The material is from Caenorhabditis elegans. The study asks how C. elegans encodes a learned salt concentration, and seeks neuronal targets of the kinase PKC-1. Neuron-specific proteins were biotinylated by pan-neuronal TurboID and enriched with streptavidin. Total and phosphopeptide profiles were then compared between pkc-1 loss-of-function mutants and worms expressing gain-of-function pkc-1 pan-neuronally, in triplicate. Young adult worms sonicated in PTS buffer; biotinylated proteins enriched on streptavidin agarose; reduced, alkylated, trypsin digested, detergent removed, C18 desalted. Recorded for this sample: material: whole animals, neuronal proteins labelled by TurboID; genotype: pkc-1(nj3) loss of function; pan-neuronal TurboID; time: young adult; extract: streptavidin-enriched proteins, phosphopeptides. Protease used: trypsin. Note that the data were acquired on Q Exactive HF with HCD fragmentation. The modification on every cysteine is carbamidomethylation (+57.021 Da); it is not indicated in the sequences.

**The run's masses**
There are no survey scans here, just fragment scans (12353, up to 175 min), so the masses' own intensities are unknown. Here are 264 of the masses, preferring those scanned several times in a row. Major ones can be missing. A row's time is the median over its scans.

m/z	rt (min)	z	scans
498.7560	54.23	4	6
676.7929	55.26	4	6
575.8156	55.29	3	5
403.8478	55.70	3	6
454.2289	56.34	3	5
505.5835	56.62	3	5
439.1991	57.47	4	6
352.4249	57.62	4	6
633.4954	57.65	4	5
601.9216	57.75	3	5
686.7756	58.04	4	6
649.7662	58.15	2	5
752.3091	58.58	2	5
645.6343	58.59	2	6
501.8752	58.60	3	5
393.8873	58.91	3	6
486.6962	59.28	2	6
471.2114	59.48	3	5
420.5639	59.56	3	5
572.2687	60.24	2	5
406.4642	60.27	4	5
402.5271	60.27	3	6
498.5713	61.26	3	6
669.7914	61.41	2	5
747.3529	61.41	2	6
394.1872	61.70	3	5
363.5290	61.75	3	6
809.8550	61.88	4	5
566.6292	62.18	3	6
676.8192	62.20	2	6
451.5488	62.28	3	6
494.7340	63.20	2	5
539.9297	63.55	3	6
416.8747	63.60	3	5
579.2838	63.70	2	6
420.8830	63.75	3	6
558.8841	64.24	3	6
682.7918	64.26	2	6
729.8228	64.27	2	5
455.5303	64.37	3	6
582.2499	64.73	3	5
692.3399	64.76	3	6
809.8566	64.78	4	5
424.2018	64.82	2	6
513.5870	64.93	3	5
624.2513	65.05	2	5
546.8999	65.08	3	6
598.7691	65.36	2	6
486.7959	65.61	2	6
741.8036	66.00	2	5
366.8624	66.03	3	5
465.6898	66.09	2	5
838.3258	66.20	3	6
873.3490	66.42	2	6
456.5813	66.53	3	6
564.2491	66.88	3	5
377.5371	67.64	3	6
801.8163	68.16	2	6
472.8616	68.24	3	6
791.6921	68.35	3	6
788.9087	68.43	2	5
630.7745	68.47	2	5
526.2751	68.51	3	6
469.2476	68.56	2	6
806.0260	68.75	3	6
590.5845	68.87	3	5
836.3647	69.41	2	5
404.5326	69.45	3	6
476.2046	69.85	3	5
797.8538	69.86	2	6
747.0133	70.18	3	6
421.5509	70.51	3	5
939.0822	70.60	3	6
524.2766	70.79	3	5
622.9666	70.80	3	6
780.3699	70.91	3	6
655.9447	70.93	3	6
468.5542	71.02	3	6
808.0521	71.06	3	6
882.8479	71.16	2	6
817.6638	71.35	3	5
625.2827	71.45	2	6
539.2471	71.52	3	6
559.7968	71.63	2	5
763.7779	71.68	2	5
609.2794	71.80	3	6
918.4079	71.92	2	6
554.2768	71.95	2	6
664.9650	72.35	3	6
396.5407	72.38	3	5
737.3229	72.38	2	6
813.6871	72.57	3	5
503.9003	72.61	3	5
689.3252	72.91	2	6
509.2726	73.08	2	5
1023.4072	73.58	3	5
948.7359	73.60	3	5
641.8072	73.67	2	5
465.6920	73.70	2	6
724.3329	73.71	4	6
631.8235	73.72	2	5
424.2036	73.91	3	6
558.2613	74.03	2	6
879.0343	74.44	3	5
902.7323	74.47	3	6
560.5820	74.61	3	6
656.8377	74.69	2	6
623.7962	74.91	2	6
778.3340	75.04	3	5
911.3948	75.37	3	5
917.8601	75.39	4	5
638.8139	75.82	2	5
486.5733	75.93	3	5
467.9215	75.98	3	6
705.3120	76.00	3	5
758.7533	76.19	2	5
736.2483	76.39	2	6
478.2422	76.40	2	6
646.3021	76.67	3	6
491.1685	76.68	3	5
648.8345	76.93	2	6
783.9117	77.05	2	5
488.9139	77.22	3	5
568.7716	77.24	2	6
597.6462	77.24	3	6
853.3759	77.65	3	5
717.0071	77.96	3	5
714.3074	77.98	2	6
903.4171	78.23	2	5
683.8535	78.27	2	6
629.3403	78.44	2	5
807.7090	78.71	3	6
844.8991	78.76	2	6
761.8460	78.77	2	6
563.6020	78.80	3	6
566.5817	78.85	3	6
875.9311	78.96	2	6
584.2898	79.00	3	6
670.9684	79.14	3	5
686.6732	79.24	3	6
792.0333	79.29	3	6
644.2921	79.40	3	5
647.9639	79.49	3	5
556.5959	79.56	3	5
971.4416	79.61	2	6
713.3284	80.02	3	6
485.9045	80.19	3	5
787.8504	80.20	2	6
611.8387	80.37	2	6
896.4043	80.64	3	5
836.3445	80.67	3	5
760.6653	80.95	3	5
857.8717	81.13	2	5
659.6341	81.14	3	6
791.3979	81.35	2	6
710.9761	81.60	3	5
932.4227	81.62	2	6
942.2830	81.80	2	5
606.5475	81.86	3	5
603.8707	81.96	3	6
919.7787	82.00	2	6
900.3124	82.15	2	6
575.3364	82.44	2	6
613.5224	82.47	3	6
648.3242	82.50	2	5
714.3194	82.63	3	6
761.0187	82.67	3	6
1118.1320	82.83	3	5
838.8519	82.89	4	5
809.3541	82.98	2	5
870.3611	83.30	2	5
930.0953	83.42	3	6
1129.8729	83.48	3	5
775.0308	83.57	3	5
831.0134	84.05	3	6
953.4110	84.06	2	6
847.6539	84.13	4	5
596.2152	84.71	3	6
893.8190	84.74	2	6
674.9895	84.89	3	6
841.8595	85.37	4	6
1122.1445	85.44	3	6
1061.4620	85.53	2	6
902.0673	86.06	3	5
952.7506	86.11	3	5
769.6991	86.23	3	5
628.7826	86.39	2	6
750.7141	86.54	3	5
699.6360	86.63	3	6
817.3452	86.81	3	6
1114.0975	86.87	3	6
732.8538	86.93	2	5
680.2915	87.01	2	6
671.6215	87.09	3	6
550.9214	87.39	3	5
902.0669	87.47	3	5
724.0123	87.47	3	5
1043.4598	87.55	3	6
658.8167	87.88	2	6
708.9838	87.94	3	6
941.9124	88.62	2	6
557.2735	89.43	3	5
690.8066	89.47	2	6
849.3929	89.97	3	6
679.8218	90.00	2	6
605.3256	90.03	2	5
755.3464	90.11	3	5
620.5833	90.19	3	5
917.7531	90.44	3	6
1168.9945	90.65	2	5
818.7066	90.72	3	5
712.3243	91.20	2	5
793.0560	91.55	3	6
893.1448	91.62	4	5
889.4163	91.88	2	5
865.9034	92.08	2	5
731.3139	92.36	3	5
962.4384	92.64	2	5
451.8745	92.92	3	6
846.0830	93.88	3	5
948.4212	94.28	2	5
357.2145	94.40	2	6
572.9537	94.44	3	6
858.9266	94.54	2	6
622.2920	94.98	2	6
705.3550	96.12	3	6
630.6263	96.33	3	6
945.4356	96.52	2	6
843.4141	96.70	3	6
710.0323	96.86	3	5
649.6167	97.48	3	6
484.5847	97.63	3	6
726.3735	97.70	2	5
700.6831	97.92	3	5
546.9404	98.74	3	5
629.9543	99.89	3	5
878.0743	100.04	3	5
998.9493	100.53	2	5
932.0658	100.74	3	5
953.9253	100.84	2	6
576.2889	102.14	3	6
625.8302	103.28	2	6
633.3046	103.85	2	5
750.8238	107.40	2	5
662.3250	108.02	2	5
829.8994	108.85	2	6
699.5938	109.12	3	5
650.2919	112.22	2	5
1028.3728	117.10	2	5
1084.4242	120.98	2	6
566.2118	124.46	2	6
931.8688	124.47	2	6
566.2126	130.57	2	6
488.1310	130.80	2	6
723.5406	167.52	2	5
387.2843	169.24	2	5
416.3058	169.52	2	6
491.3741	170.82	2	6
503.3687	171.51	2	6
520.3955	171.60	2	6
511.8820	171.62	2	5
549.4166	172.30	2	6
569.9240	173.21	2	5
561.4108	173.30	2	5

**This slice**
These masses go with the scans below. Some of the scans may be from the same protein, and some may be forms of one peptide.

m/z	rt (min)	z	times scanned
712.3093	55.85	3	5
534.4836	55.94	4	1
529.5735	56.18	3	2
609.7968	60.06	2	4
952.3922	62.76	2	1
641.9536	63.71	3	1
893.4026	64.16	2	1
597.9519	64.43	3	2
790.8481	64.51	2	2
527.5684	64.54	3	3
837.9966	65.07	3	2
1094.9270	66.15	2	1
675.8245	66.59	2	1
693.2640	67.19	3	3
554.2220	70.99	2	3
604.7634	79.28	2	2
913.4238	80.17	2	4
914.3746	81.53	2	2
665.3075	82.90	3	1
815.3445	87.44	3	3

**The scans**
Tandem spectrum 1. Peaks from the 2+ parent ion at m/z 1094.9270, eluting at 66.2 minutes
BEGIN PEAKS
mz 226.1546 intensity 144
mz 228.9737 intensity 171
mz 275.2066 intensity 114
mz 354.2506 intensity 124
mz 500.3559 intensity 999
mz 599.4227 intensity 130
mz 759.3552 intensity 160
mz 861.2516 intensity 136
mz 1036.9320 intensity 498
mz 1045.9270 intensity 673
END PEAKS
Matches:
1) (-17.03)-QYDS(+79.97)DGDDDEEEEVPKKK (moderate)
2) (-17.03)-QY(+79.97)DSDGDDDEEEEVPKKK (very weak)
Protein: Nucleolin homolog 1 (nucl-1, O45181)
Fragment assignments (best match): 226.1546: int(PK); 275.2066: y2+; 354.2506: int(PKK); 500.3559: y4+; 599.4227: y5+; 759.3552: y13++; 861.2516: b8-H3PO4+; 1045.9270: p-H3PO4++

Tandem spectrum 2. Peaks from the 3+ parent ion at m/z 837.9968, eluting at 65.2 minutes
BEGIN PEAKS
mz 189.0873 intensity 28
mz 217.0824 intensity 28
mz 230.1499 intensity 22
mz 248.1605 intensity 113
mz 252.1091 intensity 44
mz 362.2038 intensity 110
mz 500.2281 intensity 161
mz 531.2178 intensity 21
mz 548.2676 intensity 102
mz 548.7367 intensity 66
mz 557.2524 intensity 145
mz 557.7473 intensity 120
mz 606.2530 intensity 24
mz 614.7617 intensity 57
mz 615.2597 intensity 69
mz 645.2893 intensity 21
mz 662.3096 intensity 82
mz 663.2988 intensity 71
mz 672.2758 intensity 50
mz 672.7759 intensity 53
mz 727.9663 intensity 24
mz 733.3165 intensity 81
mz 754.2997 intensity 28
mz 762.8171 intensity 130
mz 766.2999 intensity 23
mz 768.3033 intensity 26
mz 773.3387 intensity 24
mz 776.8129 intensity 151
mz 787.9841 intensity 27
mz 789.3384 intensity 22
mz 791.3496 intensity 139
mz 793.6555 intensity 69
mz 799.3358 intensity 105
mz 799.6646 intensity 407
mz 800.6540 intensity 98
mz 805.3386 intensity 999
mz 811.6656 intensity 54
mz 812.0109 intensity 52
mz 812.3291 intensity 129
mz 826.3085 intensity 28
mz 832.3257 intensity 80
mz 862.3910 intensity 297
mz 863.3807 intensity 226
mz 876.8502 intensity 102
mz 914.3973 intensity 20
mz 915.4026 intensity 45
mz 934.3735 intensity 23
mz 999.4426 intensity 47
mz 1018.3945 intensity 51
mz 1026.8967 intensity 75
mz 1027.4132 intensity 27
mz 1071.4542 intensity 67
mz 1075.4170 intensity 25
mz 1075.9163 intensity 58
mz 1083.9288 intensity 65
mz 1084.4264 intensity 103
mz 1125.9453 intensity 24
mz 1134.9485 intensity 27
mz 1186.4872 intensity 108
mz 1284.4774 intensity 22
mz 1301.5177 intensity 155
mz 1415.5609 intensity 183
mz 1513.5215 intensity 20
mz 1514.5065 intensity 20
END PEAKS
Matches:
1) SES(+79.97)EERELEDDNHAENGENTK (strong)
2) S(+79.97)ESEERELEDDNHAENGENTK (very weak)
Protein: Bromodomain adjacent to zinc finger domain protein 2 (baz-2, Q23590)
Fragment assignments (best match): 189.0873: a2+; 217.0824: b2+; 230.1499: y2-H2O+; 248.1605: y2+; 252.1091: int(NH); 362.2038: y3+; 500.2281: y9++; 548.2676: y5+; 548.7367: y10-NH3++; 557.2524: y10++; 606.2530: y11-NH3++; 614.7617: y11++; 615.2597: y11++ 13C; 645.2893: y6-NH3+; 662.3096: y6+; 672.2758: y12++; 672.7759: y12++ 13C; 773.3387: y7-H2O+; 776.8129: b13-H3PO4++; 791.3496: y7+; 805.3386: p-H3PO4+++; 812.3291: b14-H3PO4++; 832.3257: p-NH3+++; 862.3910: y8+; 876.8502: b15-H3PO4++; 999.4426: y9+; 1026.8967: b18-H3PO4++; 1071.4542: b9-H3PO4+; 1083.9288: b19-H3PO4++; 1084.4264: b19-H3PO4++ 13C; 1186.4872: b10-H3PO4+; 1301.5177: b11-H3PO4+; 1415.5609: b12-H3PO4+; 1513.5215: b12+

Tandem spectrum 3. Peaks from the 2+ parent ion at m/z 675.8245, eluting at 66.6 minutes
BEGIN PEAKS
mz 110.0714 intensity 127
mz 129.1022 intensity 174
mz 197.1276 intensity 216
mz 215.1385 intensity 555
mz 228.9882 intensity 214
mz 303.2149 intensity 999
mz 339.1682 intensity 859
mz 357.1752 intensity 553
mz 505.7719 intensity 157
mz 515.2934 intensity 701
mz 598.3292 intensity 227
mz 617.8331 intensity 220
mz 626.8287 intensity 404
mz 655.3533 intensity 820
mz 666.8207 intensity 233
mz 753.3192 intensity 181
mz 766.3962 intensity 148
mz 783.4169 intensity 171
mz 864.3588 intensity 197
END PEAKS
Matches:
1) EINLQGT(+79.97)PDKR (very strong)
Protein: Progestin and adipoQ receptor-like protein 1 (paqr-1, Q94177)
Fragment assignments: 215.1385: a2+; 303.2149: y2+; 339.1682: b3-H2O+; 357.1752: b3+; 505.7719: y9-H3PO4++; 515.2934: y4+; 598.3292: b5+; 626.8287: p-H3PO4++; 655.3533: b6+; 666.8207: p-H2O++; 753.3192: y6+; 783.4169: y7-H3PO4+; 864.3588: y7-NH3+

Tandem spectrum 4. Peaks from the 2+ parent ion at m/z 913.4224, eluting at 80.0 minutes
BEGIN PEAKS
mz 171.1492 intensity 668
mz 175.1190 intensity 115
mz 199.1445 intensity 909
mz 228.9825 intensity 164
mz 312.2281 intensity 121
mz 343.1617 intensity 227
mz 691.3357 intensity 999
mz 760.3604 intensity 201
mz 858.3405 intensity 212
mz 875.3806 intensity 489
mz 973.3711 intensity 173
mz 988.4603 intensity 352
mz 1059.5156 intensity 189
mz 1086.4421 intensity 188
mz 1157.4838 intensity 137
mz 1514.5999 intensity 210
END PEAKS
Matches:
1) VVIGGDQALDS(+79.97)PSGSTSR (strong)
Protein: a variant or close relative of GHMP kinase C-terminal domain-containing protein (mvk-1, A0A8S4QB65)
Fragment assignments: 171.1492: a2+; 175.1190: y1+; 199.1445: b2+; 312.2281: b3+; 343.1617: int(IGGD); 691.3357: y7+; 760.3604: y8-H3PO4+; 858.3405: y8+; 875.3806: y9-H3PO4+; 973.3711: y9+; 988.4603: y10-H3PO4+; 1059.5156: y11-H3PO4+; 1086.4421: y10+; 1157.4838: y11+; 1514.5999: y15+

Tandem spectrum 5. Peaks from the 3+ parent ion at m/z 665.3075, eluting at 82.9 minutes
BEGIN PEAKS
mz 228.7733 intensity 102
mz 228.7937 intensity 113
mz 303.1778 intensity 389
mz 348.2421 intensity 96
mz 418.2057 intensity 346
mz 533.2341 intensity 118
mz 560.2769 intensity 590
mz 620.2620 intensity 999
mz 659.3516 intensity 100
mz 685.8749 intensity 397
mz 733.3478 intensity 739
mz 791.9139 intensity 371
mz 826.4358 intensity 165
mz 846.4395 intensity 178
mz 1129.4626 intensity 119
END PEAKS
Matches:
1) ENS(+79.97)PDARPTVIISDDAGR with an M+1 precursor (strong)
Protein: Transcription factor sma-9 (sma-9, Q7JM44)
Fragment assignments: 303.1778: y3+; 418.2057: y4+; 533.2341: y5+; 620.2620: y6+; 685.8749: y13++; 733.3478: y7+; 791.9139: y15++; 846.4395: y8+; 1129.4626: b10-H2O+

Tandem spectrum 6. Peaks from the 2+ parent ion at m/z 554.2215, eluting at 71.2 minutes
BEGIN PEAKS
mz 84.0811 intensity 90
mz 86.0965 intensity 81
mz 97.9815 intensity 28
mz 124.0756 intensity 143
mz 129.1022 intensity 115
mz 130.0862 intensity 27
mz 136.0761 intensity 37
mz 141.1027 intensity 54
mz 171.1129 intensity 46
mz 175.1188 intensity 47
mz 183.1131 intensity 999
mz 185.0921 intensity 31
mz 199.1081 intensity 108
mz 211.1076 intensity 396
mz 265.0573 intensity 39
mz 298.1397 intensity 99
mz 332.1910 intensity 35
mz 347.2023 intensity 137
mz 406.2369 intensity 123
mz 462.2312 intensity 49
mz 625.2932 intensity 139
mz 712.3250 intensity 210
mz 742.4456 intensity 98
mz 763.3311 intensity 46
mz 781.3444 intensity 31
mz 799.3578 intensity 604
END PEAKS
Matches:
1) (+42.01)-S(+79.97)VSSYDTAR (very strong)
Protein: Amino acid transporter transmembrane domain-containing protein (slc-36.2, G4SQY7)
Fragment assignments: 136.0761: Imm-Y; 175.1188: y1+; 211.1076: b2-H3PO4+; 298.1397: b3-H3PO4+; 347.2023: y3+; 462.2312: y4+; 625.2932: y5+; 712.3250: y6+; 781.3444: y7-H2O+; 799.3578: y7+

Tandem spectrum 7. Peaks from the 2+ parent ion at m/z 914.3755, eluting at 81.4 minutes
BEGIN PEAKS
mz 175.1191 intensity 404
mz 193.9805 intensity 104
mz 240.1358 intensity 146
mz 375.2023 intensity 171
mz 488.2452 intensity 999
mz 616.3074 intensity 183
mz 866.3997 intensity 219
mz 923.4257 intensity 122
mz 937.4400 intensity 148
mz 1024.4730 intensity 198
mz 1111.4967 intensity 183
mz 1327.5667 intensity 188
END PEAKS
Matches:
1) GLS(+79.97)YDTSSASYQPTDR (strong)
Protein: Prion-like (glutamine/asparagine-rich) domain bearing protein pqn-59 (pqn-59, O61708)
Fragment assignments: 175.1191: y1+; 240.1358: b3-H3PO4+; 488.2452: y4+; 616.3074: y5+; 866.3997: y7+; 937.4400: y8+; 1024.4730: y9+; 1111.4967: y10+; 1327.5667: y12+

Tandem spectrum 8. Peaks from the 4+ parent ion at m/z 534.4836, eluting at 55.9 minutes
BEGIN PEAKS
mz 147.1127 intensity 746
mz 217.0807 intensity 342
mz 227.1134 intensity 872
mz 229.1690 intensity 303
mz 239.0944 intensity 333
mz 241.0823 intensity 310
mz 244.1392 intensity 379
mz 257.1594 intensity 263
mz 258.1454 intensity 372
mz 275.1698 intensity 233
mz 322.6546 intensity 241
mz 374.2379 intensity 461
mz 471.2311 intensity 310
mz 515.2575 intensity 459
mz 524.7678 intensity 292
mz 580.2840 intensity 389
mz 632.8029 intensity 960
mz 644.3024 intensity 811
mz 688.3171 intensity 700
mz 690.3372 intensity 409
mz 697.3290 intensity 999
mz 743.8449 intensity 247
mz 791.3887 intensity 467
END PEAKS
Matches:
1) SRTS(+79.97)TEESEEKTSNDVQK (weak)
2) SRT(+79.97)STEESEEKTSNDVQK (very weak)
3) SRTST(+79.97)EESEEKTSNDVQK (very weak)
Protein: Striatin N-terminal domain-containing protein (cash-1, G5EE12)
Fragment assignments (best match): 147.1127: y1+; 217.0807: int(ES); 227.1134: b2-NH3+; 244.1392: b2+; 257.1594: y2-H2O+; 258.1454: y2-NH3+; 275.1698: y2+; 322.6546: b6-H3PO4++; 374.2379: y3+; 515.2575: b5-H3PO4+; 524.7678: y9++; 580.2840: y10-H2O++; 632.8029: y11++; 644.3024: b6-H3PO4+; 688.3171: y12-H2O++; 690.3372: y6+; 697.3290: y12++; 791.3887: y7+

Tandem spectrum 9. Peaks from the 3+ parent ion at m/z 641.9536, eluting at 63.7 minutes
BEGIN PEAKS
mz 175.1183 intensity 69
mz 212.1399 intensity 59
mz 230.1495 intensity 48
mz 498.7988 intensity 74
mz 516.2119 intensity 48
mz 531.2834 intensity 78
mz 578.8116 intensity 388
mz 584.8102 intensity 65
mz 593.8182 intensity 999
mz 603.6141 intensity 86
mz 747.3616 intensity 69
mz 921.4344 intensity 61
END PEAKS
Matches:
1) KTT(+79.97)PKTS(+79.97)VSSSEGDIAR (very weak)
2) KTT(+79.97)PKT(+79.97)SVSSSEGDIAR (very weak)
3) KTT(+79.97)PKTSVSS(+79.97)SEGDIAR (very weak)
4) KTT(+79.97)PKTSVS(+79.97)SSEGDIAR (very weak)
Protein: Autophagy-related protein 2 (atg-2, Q21480), if the peptide is right
Fragment assignments (best match): 175.1183: y1+; 212.1399: b2-H2O+; 230.1495: b2+; 531.2834: y5+; 747.3616: y7+; 921.4344: y9+

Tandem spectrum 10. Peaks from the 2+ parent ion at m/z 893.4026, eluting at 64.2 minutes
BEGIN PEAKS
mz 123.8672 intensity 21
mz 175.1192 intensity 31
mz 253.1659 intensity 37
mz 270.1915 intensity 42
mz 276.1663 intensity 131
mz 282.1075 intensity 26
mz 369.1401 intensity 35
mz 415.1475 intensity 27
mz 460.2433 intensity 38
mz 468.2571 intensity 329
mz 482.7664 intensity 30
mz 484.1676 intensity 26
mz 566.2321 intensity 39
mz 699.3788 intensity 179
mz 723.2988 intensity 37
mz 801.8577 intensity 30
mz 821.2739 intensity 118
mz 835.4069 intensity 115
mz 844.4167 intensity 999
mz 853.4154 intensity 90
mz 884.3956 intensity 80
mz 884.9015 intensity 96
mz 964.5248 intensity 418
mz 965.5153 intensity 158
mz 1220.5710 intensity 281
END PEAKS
Matches:
1) LRES(+79.97)PNETVTSSETR (strong)
Protein: TPR_MLP1_2 domain-containing protein (npp-21, Q5WRT9)
Fragment assignments: 175.1192: y1+; 253.1659: b2-NH3+; 270.1915: b2+; 276.1663: y2+; 468.2571: b4-H3PO4+; 566.2321: b4+; 844.4167: p-H3PO4++; 884.3956: p-H2O++; 884.9015: p-H2O++ 13C; 1220.5710: y11+

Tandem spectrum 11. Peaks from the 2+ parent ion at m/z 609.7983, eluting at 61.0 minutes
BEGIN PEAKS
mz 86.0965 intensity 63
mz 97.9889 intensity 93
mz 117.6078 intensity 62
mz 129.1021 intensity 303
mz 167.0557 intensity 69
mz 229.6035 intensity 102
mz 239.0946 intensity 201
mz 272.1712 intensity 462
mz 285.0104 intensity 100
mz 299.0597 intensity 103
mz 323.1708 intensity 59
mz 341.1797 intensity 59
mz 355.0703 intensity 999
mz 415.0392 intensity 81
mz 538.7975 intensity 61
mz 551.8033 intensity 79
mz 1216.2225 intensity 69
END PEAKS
Matches:
1) KPDPQLTS(+79.97)PR (weak)
Protein: PHD-type domain-containing protein (set-16, G5EGI1), if the peptide is right
Fragment assignments: 86.0965: Imm-L/I; 272.1712: y2+; 323.1708: b3-H2O+; 341.1797: b3+

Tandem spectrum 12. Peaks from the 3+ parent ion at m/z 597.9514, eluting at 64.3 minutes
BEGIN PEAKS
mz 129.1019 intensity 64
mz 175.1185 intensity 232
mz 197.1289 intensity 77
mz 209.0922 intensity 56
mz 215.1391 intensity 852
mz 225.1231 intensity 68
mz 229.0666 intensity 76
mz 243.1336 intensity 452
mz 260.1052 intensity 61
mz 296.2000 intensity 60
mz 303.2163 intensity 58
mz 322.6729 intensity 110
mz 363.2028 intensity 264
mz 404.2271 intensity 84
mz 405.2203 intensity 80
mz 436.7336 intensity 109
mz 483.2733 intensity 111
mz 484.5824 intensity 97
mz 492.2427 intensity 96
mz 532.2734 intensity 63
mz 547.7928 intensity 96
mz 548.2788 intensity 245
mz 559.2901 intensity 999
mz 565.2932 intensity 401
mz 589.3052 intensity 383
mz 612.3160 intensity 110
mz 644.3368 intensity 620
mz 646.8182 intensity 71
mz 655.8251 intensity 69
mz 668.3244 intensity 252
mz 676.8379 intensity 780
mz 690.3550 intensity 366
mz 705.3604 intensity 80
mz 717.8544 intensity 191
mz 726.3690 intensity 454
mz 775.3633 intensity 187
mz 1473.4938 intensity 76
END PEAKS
Matches: not identified

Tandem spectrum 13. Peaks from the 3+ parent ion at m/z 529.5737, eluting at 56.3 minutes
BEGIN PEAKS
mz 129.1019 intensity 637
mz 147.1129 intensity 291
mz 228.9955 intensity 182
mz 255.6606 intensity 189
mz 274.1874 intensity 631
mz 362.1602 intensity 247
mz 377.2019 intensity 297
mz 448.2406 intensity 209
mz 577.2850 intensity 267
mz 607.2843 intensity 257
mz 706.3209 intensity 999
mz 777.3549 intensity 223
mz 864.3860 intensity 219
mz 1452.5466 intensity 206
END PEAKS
Matches:
1) KRGS(+79.97)VDSAEEATEK (very strong)
Protein: Desumoylating isopeptidase 1 homolog (F36D4.5, H2KZK4)
Fragment assignments: 129.1019: y1-H2O+; 147.1129: y1+; 255.6606: b5-H3PO4++; 362.1602: b6++; 377.2019: y3+; 448.2406: y4+; 577.2850: y5+; 607.2843: b12-H3PO4++; 706.3209: y6+; 777.3549: y7+; 864.3860: y8+

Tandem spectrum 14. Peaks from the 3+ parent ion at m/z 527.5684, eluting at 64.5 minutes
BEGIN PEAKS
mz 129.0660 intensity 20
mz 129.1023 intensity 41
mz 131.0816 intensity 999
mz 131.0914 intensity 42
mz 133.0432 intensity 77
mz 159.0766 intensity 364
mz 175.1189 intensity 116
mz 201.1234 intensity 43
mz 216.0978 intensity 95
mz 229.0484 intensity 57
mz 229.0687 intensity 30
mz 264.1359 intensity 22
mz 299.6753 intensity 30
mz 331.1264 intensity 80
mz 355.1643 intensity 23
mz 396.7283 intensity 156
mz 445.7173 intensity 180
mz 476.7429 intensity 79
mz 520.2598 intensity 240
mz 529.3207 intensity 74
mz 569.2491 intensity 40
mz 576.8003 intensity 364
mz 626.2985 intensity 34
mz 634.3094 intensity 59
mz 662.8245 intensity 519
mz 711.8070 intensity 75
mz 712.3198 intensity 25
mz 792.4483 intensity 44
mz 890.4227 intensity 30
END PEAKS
Matches:
1) SAGDLSCPPS(+79.97)PTRR (very strong)
Protein: GLOBIN domain-containing protein (glb-24, Q8MPY8)
Fragment assignments: 129.0660: int(AG); 131.0816: a2+; 133.0432: Imm-C(cam); 159.0766: b2+; 175.1189: y1+; 201.1234: int(LS); 216.0978: b3+; 299.6753: y5-H3PO4++; 331.1264: b4+; 396.7283: y7-H3PO4++; 445.7173: y7++; 476.7429: y8-H3PO4++; 520.2598: y9-H3PO4++; 529.3207: y4+; 569.2491: y9++; 576.8003: y10-H3PO4++; 634.3094: y11-H3PO4++; 662.8245: y12-H3PO4++; 711.8070: y12++; 792.4483: y7-H3PO4+; 890.4227: y7+

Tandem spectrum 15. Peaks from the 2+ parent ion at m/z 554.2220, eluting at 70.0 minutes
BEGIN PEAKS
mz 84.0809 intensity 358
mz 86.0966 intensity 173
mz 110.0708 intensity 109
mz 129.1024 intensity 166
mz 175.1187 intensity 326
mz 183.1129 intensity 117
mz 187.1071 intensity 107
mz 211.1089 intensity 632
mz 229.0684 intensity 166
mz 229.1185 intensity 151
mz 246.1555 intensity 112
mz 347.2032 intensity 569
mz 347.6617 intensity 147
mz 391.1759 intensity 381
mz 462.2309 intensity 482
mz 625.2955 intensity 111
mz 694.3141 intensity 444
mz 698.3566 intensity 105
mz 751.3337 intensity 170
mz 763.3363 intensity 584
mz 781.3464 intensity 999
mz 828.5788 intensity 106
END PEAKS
The same precursor as scan 6. A modification may sit on another residue here, which would move the fragments between the two sites. Shared peaks include scan 6's y1+, y3+, y4+ and y5+.
Matches:
1) (+42.01)-SVSS(+79.97)YDTAR (very strong)
Protein: Amino acid transporter transmembrane domain-containing protein (slc-36.2, G4SQY7)
Fragment assignments: 175.1187: y1+; 187.1071: int(VS); 211.1089: b2-H2O+; 229.1185: b2+; 246.1555: y2+; 347.2032: y3+; 347.6617: y6-H3PO4++; 391.1759: y7-H3PO4++; 462.2309: y4+; 625.2955: y5+; 694.3141: y6-H3PO4+; 781.3464: y7-H3PO4+

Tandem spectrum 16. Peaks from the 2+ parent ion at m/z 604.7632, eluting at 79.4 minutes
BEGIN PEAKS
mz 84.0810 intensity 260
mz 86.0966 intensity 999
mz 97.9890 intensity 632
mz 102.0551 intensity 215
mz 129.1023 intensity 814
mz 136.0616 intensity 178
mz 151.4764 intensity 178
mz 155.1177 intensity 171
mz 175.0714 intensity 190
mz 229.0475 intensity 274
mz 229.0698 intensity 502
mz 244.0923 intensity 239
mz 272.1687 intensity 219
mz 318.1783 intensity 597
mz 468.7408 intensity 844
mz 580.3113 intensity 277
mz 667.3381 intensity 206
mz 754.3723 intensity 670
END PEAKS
Matches:
1) SSS(+79.97)LSSYVGGGK (strong)
Protein: GHMP kinase C-terminal domain-containing protein (mvk-1, A0A8S4QB65)
Fragment assignments: 84.0810: Imm-K-NH3; 86.0966: Imm-L/I; 129.1023: y1-H2O+; 175.0714: b2+; 244.0923: b3-H3PO4+; 318.1783: y4+; 468.7408: y10-H3PO4++; 580.3113: y6+; 667.3381: y7+; 754.3723: y8+

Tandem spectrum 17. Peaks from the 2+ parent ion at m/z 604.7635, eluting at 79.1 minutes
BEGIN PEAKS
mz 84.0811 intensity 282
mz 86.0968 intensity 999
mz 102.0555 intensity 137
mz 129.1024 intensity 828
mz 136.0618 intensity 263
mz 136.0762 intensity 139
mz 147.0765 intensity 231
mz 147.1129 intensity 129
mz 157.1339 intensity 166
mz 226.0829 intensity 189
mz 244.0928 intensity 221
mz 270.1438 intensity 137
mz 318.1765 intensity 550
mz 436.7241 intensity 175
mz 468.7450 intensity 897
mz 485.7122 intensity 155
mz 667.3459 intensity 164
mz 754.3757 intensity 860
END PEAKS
Same precursor as scan 16 and at about the same time. Shared peaks include that scan's y4+, y7+ and y8+.
Matches:
1) SSS(+79.97)LSSYVGGGK (weak)
2) SS(+79.97)SLSSYVGGGK (very weak)
3) S(+79.97)SSLSSYVGGGK (very weak)
Protein: GHMP kinase C-terminal domain-containing protein (mvk-1, A0A8S4QB65)
Fragment assignments (best match): 84.0811: Imm-K-NH3; 86.0968: Imm-L/I; 129.1024: y1-H2O+; 136.0762: Imm-Y; 147.0765: a2+; 147.1129: y1+; 244.0928: b3-H3PO4+; 318.1765: y4+; 468.7450: y10-H3PO4++; 667.3459: y7+; 754.3757: y8+

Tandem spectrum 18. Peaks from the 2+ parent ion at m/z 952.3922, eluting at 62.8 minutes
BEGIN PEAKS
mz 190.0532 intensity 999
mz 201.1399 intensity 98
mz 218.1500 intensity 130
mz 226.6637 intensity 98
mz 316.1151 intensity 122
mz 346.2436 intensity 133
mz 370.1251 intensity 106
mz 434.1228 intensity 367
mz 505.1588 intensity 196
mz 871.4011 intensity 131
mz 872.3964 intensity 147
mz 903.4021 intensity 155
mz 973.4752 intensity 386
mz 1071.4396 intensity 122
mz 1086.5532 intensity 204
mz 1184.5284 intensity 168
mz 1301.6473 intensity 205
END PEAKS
Matches:
1) (+42.01)-M(+15.99)EDASQLSNS(+79.97)QNDKAK (moderate)
2) (+42.01)-M(+15.99)EDASQLS(+79.97)NSQNDKAK (very weak)
Protein: Striatin N-terminal domain-containing protein (cash-1, G5EE12)
Fragment assignments (best match): 190.0532: b1+; 218.1500: y2+; 316.1151: int(EDA); 346.2436: y3+; 370.1251: b3-CH4SO+; 434.1228: b3+; 505.1588: b4+; 903.4021: p-H3PO4++; 973.4752: y9-H3PO4+; 1071.4396: y9+; 1086.5532: y10-H3PO4+; 1184.5284: y10+; 1301.6473: y12-H3PO4+

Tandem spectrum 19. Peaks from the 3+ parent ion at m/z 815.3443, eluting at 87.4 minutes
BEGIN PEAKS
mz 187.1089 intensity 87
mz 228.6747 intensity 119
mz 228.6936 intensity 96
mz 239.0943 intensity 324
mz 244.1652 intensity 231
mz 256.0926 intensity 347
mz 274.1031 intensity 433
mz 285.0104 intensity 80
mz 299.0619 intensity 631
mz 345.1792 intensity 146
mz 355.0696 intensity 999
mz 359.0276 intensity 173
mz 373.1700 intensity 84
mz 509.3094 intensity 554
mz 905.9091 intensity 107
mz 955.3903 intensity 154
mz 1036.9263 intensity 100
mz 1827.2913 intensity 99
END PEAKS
Matches:
1) ASDVYGDEEDS(+79.97)PKDFAEPPAPK (weak)
Protein: Early ELOngation arrest (eelo-1, Q9BKQ7), if the peptide is right
Fragment assignments: 244.1652: y2+; 256.0926: b3-H2O+; 274.1031: b3+; 345.1792: a4+; 373.1700: b4+; 509.3094: y5+; 905.9091: y17-H3PO4++

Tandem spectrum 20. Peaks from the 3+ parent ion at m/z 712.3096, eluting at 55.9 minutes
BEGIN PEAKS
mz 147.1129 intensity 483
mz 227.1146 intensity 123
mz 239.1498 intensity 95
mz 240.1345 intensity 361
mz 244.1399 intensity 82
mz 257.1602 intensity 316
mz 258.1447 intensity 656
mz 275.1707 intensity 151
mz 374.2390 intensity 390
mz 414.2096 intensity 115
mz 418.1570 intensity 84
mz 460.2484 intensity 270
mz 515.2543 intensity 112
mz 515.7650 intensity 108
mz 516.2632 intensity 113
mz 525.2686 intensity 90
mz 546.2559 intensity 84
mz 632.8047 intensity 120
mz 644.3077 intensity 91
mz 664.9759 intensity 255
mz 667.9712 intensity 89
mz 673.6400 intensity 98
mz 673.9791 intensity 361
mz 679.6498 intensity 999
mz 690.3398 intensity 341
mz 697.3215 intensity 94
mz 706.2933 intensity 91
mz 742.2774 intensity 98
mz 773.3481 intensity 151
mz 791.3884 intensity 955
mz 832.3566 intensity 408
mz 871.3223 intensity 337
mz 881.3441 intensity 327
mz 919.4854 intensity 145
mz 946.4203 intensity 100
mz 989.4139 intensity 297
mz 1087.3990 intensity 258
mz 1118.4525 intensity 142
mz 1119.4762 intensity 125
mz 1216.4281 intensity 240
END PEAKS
Matches:
1) SRTS(+79.97)TEESEEKTSNDVQK (weak)
2) SRT(+79.97)STEESEEKTSNDVQK (very weak)
3) SRTST(+79.97)EESEEKTSNDVQK (very weak)
Protein: Striatin N-terminal domain-containing protein (cash-1, G5EE12)
Fragment assignments (best match): 147.1129: y1+; 227.1146: b2-NH3+; 244.1399: b2+; 257.1602: y2-H2O+; 258.1447: y2-NH3+; 275.1707: y2+; 374.2390: y3+; 414.2096: b4-H3PO4+; 418.1570: int(TSND); 460.2484: y8++; 515.2543: b5-H3PO4+; 515.7650: y9-H2O++; 516.2632: y9-H2O++ 13C; 632.8047: y11++; 644.3077: b6-H3PO4+; 679.6498: p-H3PO4+++; 690.3398: y6+; 697.3215: y12++; 742.2774: b6+; 773.3481: b7-H3PO4+; 791.3884: y7+; 832.3566: b15-H3PO4++; 871.3223: b7+; 881.3441: b15++; 919.4854: y8+; 989.4139: b9-H3PO4+; 1087.3990: b9+; 1118.4525: b10-H3PO4+; 1216.4281: b10+

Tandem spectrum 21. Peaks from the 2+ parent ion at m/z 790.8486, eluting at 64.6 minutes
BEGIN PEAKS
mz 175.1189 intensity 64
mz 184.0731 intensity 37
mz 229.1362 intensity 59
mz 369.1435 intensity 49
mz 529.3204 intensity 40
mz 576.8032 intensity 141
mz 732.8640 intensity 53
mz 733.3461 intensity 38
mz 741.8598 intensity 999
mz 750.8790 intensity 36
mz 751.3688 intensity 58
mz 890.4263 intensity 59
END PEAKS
Same neutral mass as scan 14, in a different charge state and at about the same time. Recurring here: that scan's y1+, y4+ and y7+.
Matches:
1) SAGDLSCPPS(+79.97)PTRR (strong)
Protein: GLOBIN domain-containing protein (glb-24, Q8MPY8)
Fragment assignments: 175.1189: y1+; 529.3204: y4+; 576.8032: y10-H3PO4++; 741.8598: p-H3PO4++; 890.4263: y7+

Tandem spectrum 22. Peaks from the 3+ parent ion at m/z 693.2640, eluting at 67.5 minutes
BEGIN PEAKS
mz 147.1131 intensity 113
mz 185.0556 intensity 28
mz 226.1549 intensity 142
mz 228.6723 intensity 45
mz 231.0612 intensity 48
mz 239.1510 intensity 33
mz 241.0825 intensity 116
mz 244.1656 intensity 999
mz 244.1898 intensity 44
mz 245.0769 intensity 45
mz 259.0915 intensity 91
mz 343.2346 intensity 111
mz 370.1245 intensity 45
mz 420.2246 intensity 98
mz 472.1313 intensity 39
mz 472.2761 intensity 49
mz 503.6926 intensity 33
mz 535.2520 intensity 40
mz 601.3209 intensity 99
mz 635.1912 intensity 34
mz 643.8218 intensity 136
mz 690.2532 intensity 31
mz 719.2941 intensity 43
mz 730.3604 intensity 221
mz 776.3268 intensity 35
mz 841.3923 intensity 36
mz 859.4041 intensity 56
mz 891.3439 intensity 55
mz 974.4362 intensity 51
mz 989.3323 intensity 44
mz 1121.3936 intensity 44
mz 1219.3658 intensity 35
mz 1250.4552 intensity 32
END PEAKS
Matches:
1) KQYDS(+79.97)DGDDDEEEEVPK (very strong)
Protein: Nucleolin homolog 1 (nucl-1, O45181)
Fragment assignments: 147.1131: y1+; 226.1549: y2-H2O+; 231.0612: int(DD); 239.1510: b2-H2O+; 241.0825: int(EE-H2O); 244.1656: y2+; 245.0769: int(DE); 259.0915: int(EE); 343.2346: y3+; 420.2246: b3+; 472.2761: y4+; 503.6926: b9-H3PO4++; 535.2520: b4+; 601.3209: y5+; 690.2532: b12-H3PO4++; 719.2941: b6-H3PO4+; 730.3604: y6+; 776.3268: b7-H3PO4+; 841.3923: y7-H2O+; 859.4041: y7+; 891.3439: b8-H3PO4+; 974.4362: y8+; 989.3323: b8+; 1121.3936: b10-H3PO4+; 1250.4552: b11-H3PO4+

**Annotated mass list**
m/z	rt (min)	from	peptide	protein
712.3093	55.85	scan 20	SRTS(+79.97)TEESEEKTSNDVQK (site uncertain)	cash-1
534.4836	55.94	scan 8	SRTS(+79.97)TEESEEKTSNDVQK (site uncertain)	cash-1
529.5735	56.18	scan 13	KRGS(+79.97)VDSAEEATEK	F36D4.5
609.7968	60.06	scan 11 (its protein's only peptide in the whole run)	KPDPQLTS(+79.97)PR (uncertain)	set-16, if the peptide is right (rests on one peptide)
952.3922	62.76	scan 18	(+42.01)-M(+15.99)EDASQLSNS(+79.97)QNDKAK (site uncertain)	cash-1
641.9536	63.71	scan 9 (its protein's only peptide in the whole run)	KTT(+79.97)PKTS(+79.97)VSSSEGDIAR (only a guess)	atg-2, if the peptide is right (rests on one peptide)
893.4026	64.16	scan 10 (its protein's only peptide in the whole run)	LRES(+79.97)PNETVTSSETR	npp-21 (rests on one peptide)
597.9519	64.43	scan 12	no label	-
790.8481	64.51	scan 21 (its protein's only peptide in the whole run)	SAGDLSCPPS(+79.97)PTRR	glb-24 (rests on one peptide)
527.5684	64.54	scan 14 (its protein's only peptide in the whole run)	SAGDLSCPPS(+79.97)PTRR	glb-24 (rests on one peptide)
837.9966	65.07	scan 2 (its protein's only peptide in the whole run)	SES(+79.97)EERELEDDNHAENGENTK (site uncertain)	baz-2 (rests on one peptide)
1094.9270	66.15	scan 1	(-17.03)-QYDS(+79.97)DGDDDEEEEVPKKK (site uncertain)	nucl-1
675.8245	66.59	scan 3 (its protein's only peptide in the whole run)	EINLQGT(+79.97)PDKR	paqr-1 (rests on one peptide)
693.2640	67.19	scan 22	KQYDS(+79.97)DGDDDEEEEVPK	nucl-1
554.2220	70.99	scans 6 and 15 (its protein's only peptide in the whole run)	(+42.01)-S(+79.97)VSSYDTAR	slc-36.2 (rests on one peptide)
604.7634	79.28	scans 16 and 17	SSS(+79.97)LSSYVGGGK	mvk-1
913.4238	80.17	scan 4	VVIGGDQALDS(+79.97)PSGSTSR	a variant or close relative of mvk-1
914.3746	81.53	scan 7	GLS(+79.97)YDTSSASYQPTDR	pqn-59
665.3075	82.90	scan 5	ENS(+79.97)PDARPTVIISDDAGR with an M+1 precursor	sma-9
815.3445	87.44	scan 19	ASDVYGDEEDS(+79.97)PKDFAEPPAPK (uncertain)	eelo-1, if the peptide is right

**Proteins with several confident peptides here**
- Scans 1 and 22: 2 peptides of Nucleolin homolog 1 (nucl-1, O45181). These scans cover residues 192-210 of its 798 residues.
- Scans 4, 16 and 17: 2 peptides of GHMP kinase C-terminal domain-containing protein (mvk-1, A0A8S4QB65) or of its close relatives.
- Scans 8, 18 and 20: 2 peptides of Striatin N-terminal domain-containing protein (cash-1, G5EE12). These scans cover residues 1-16 and 258-275 of its 678 residues.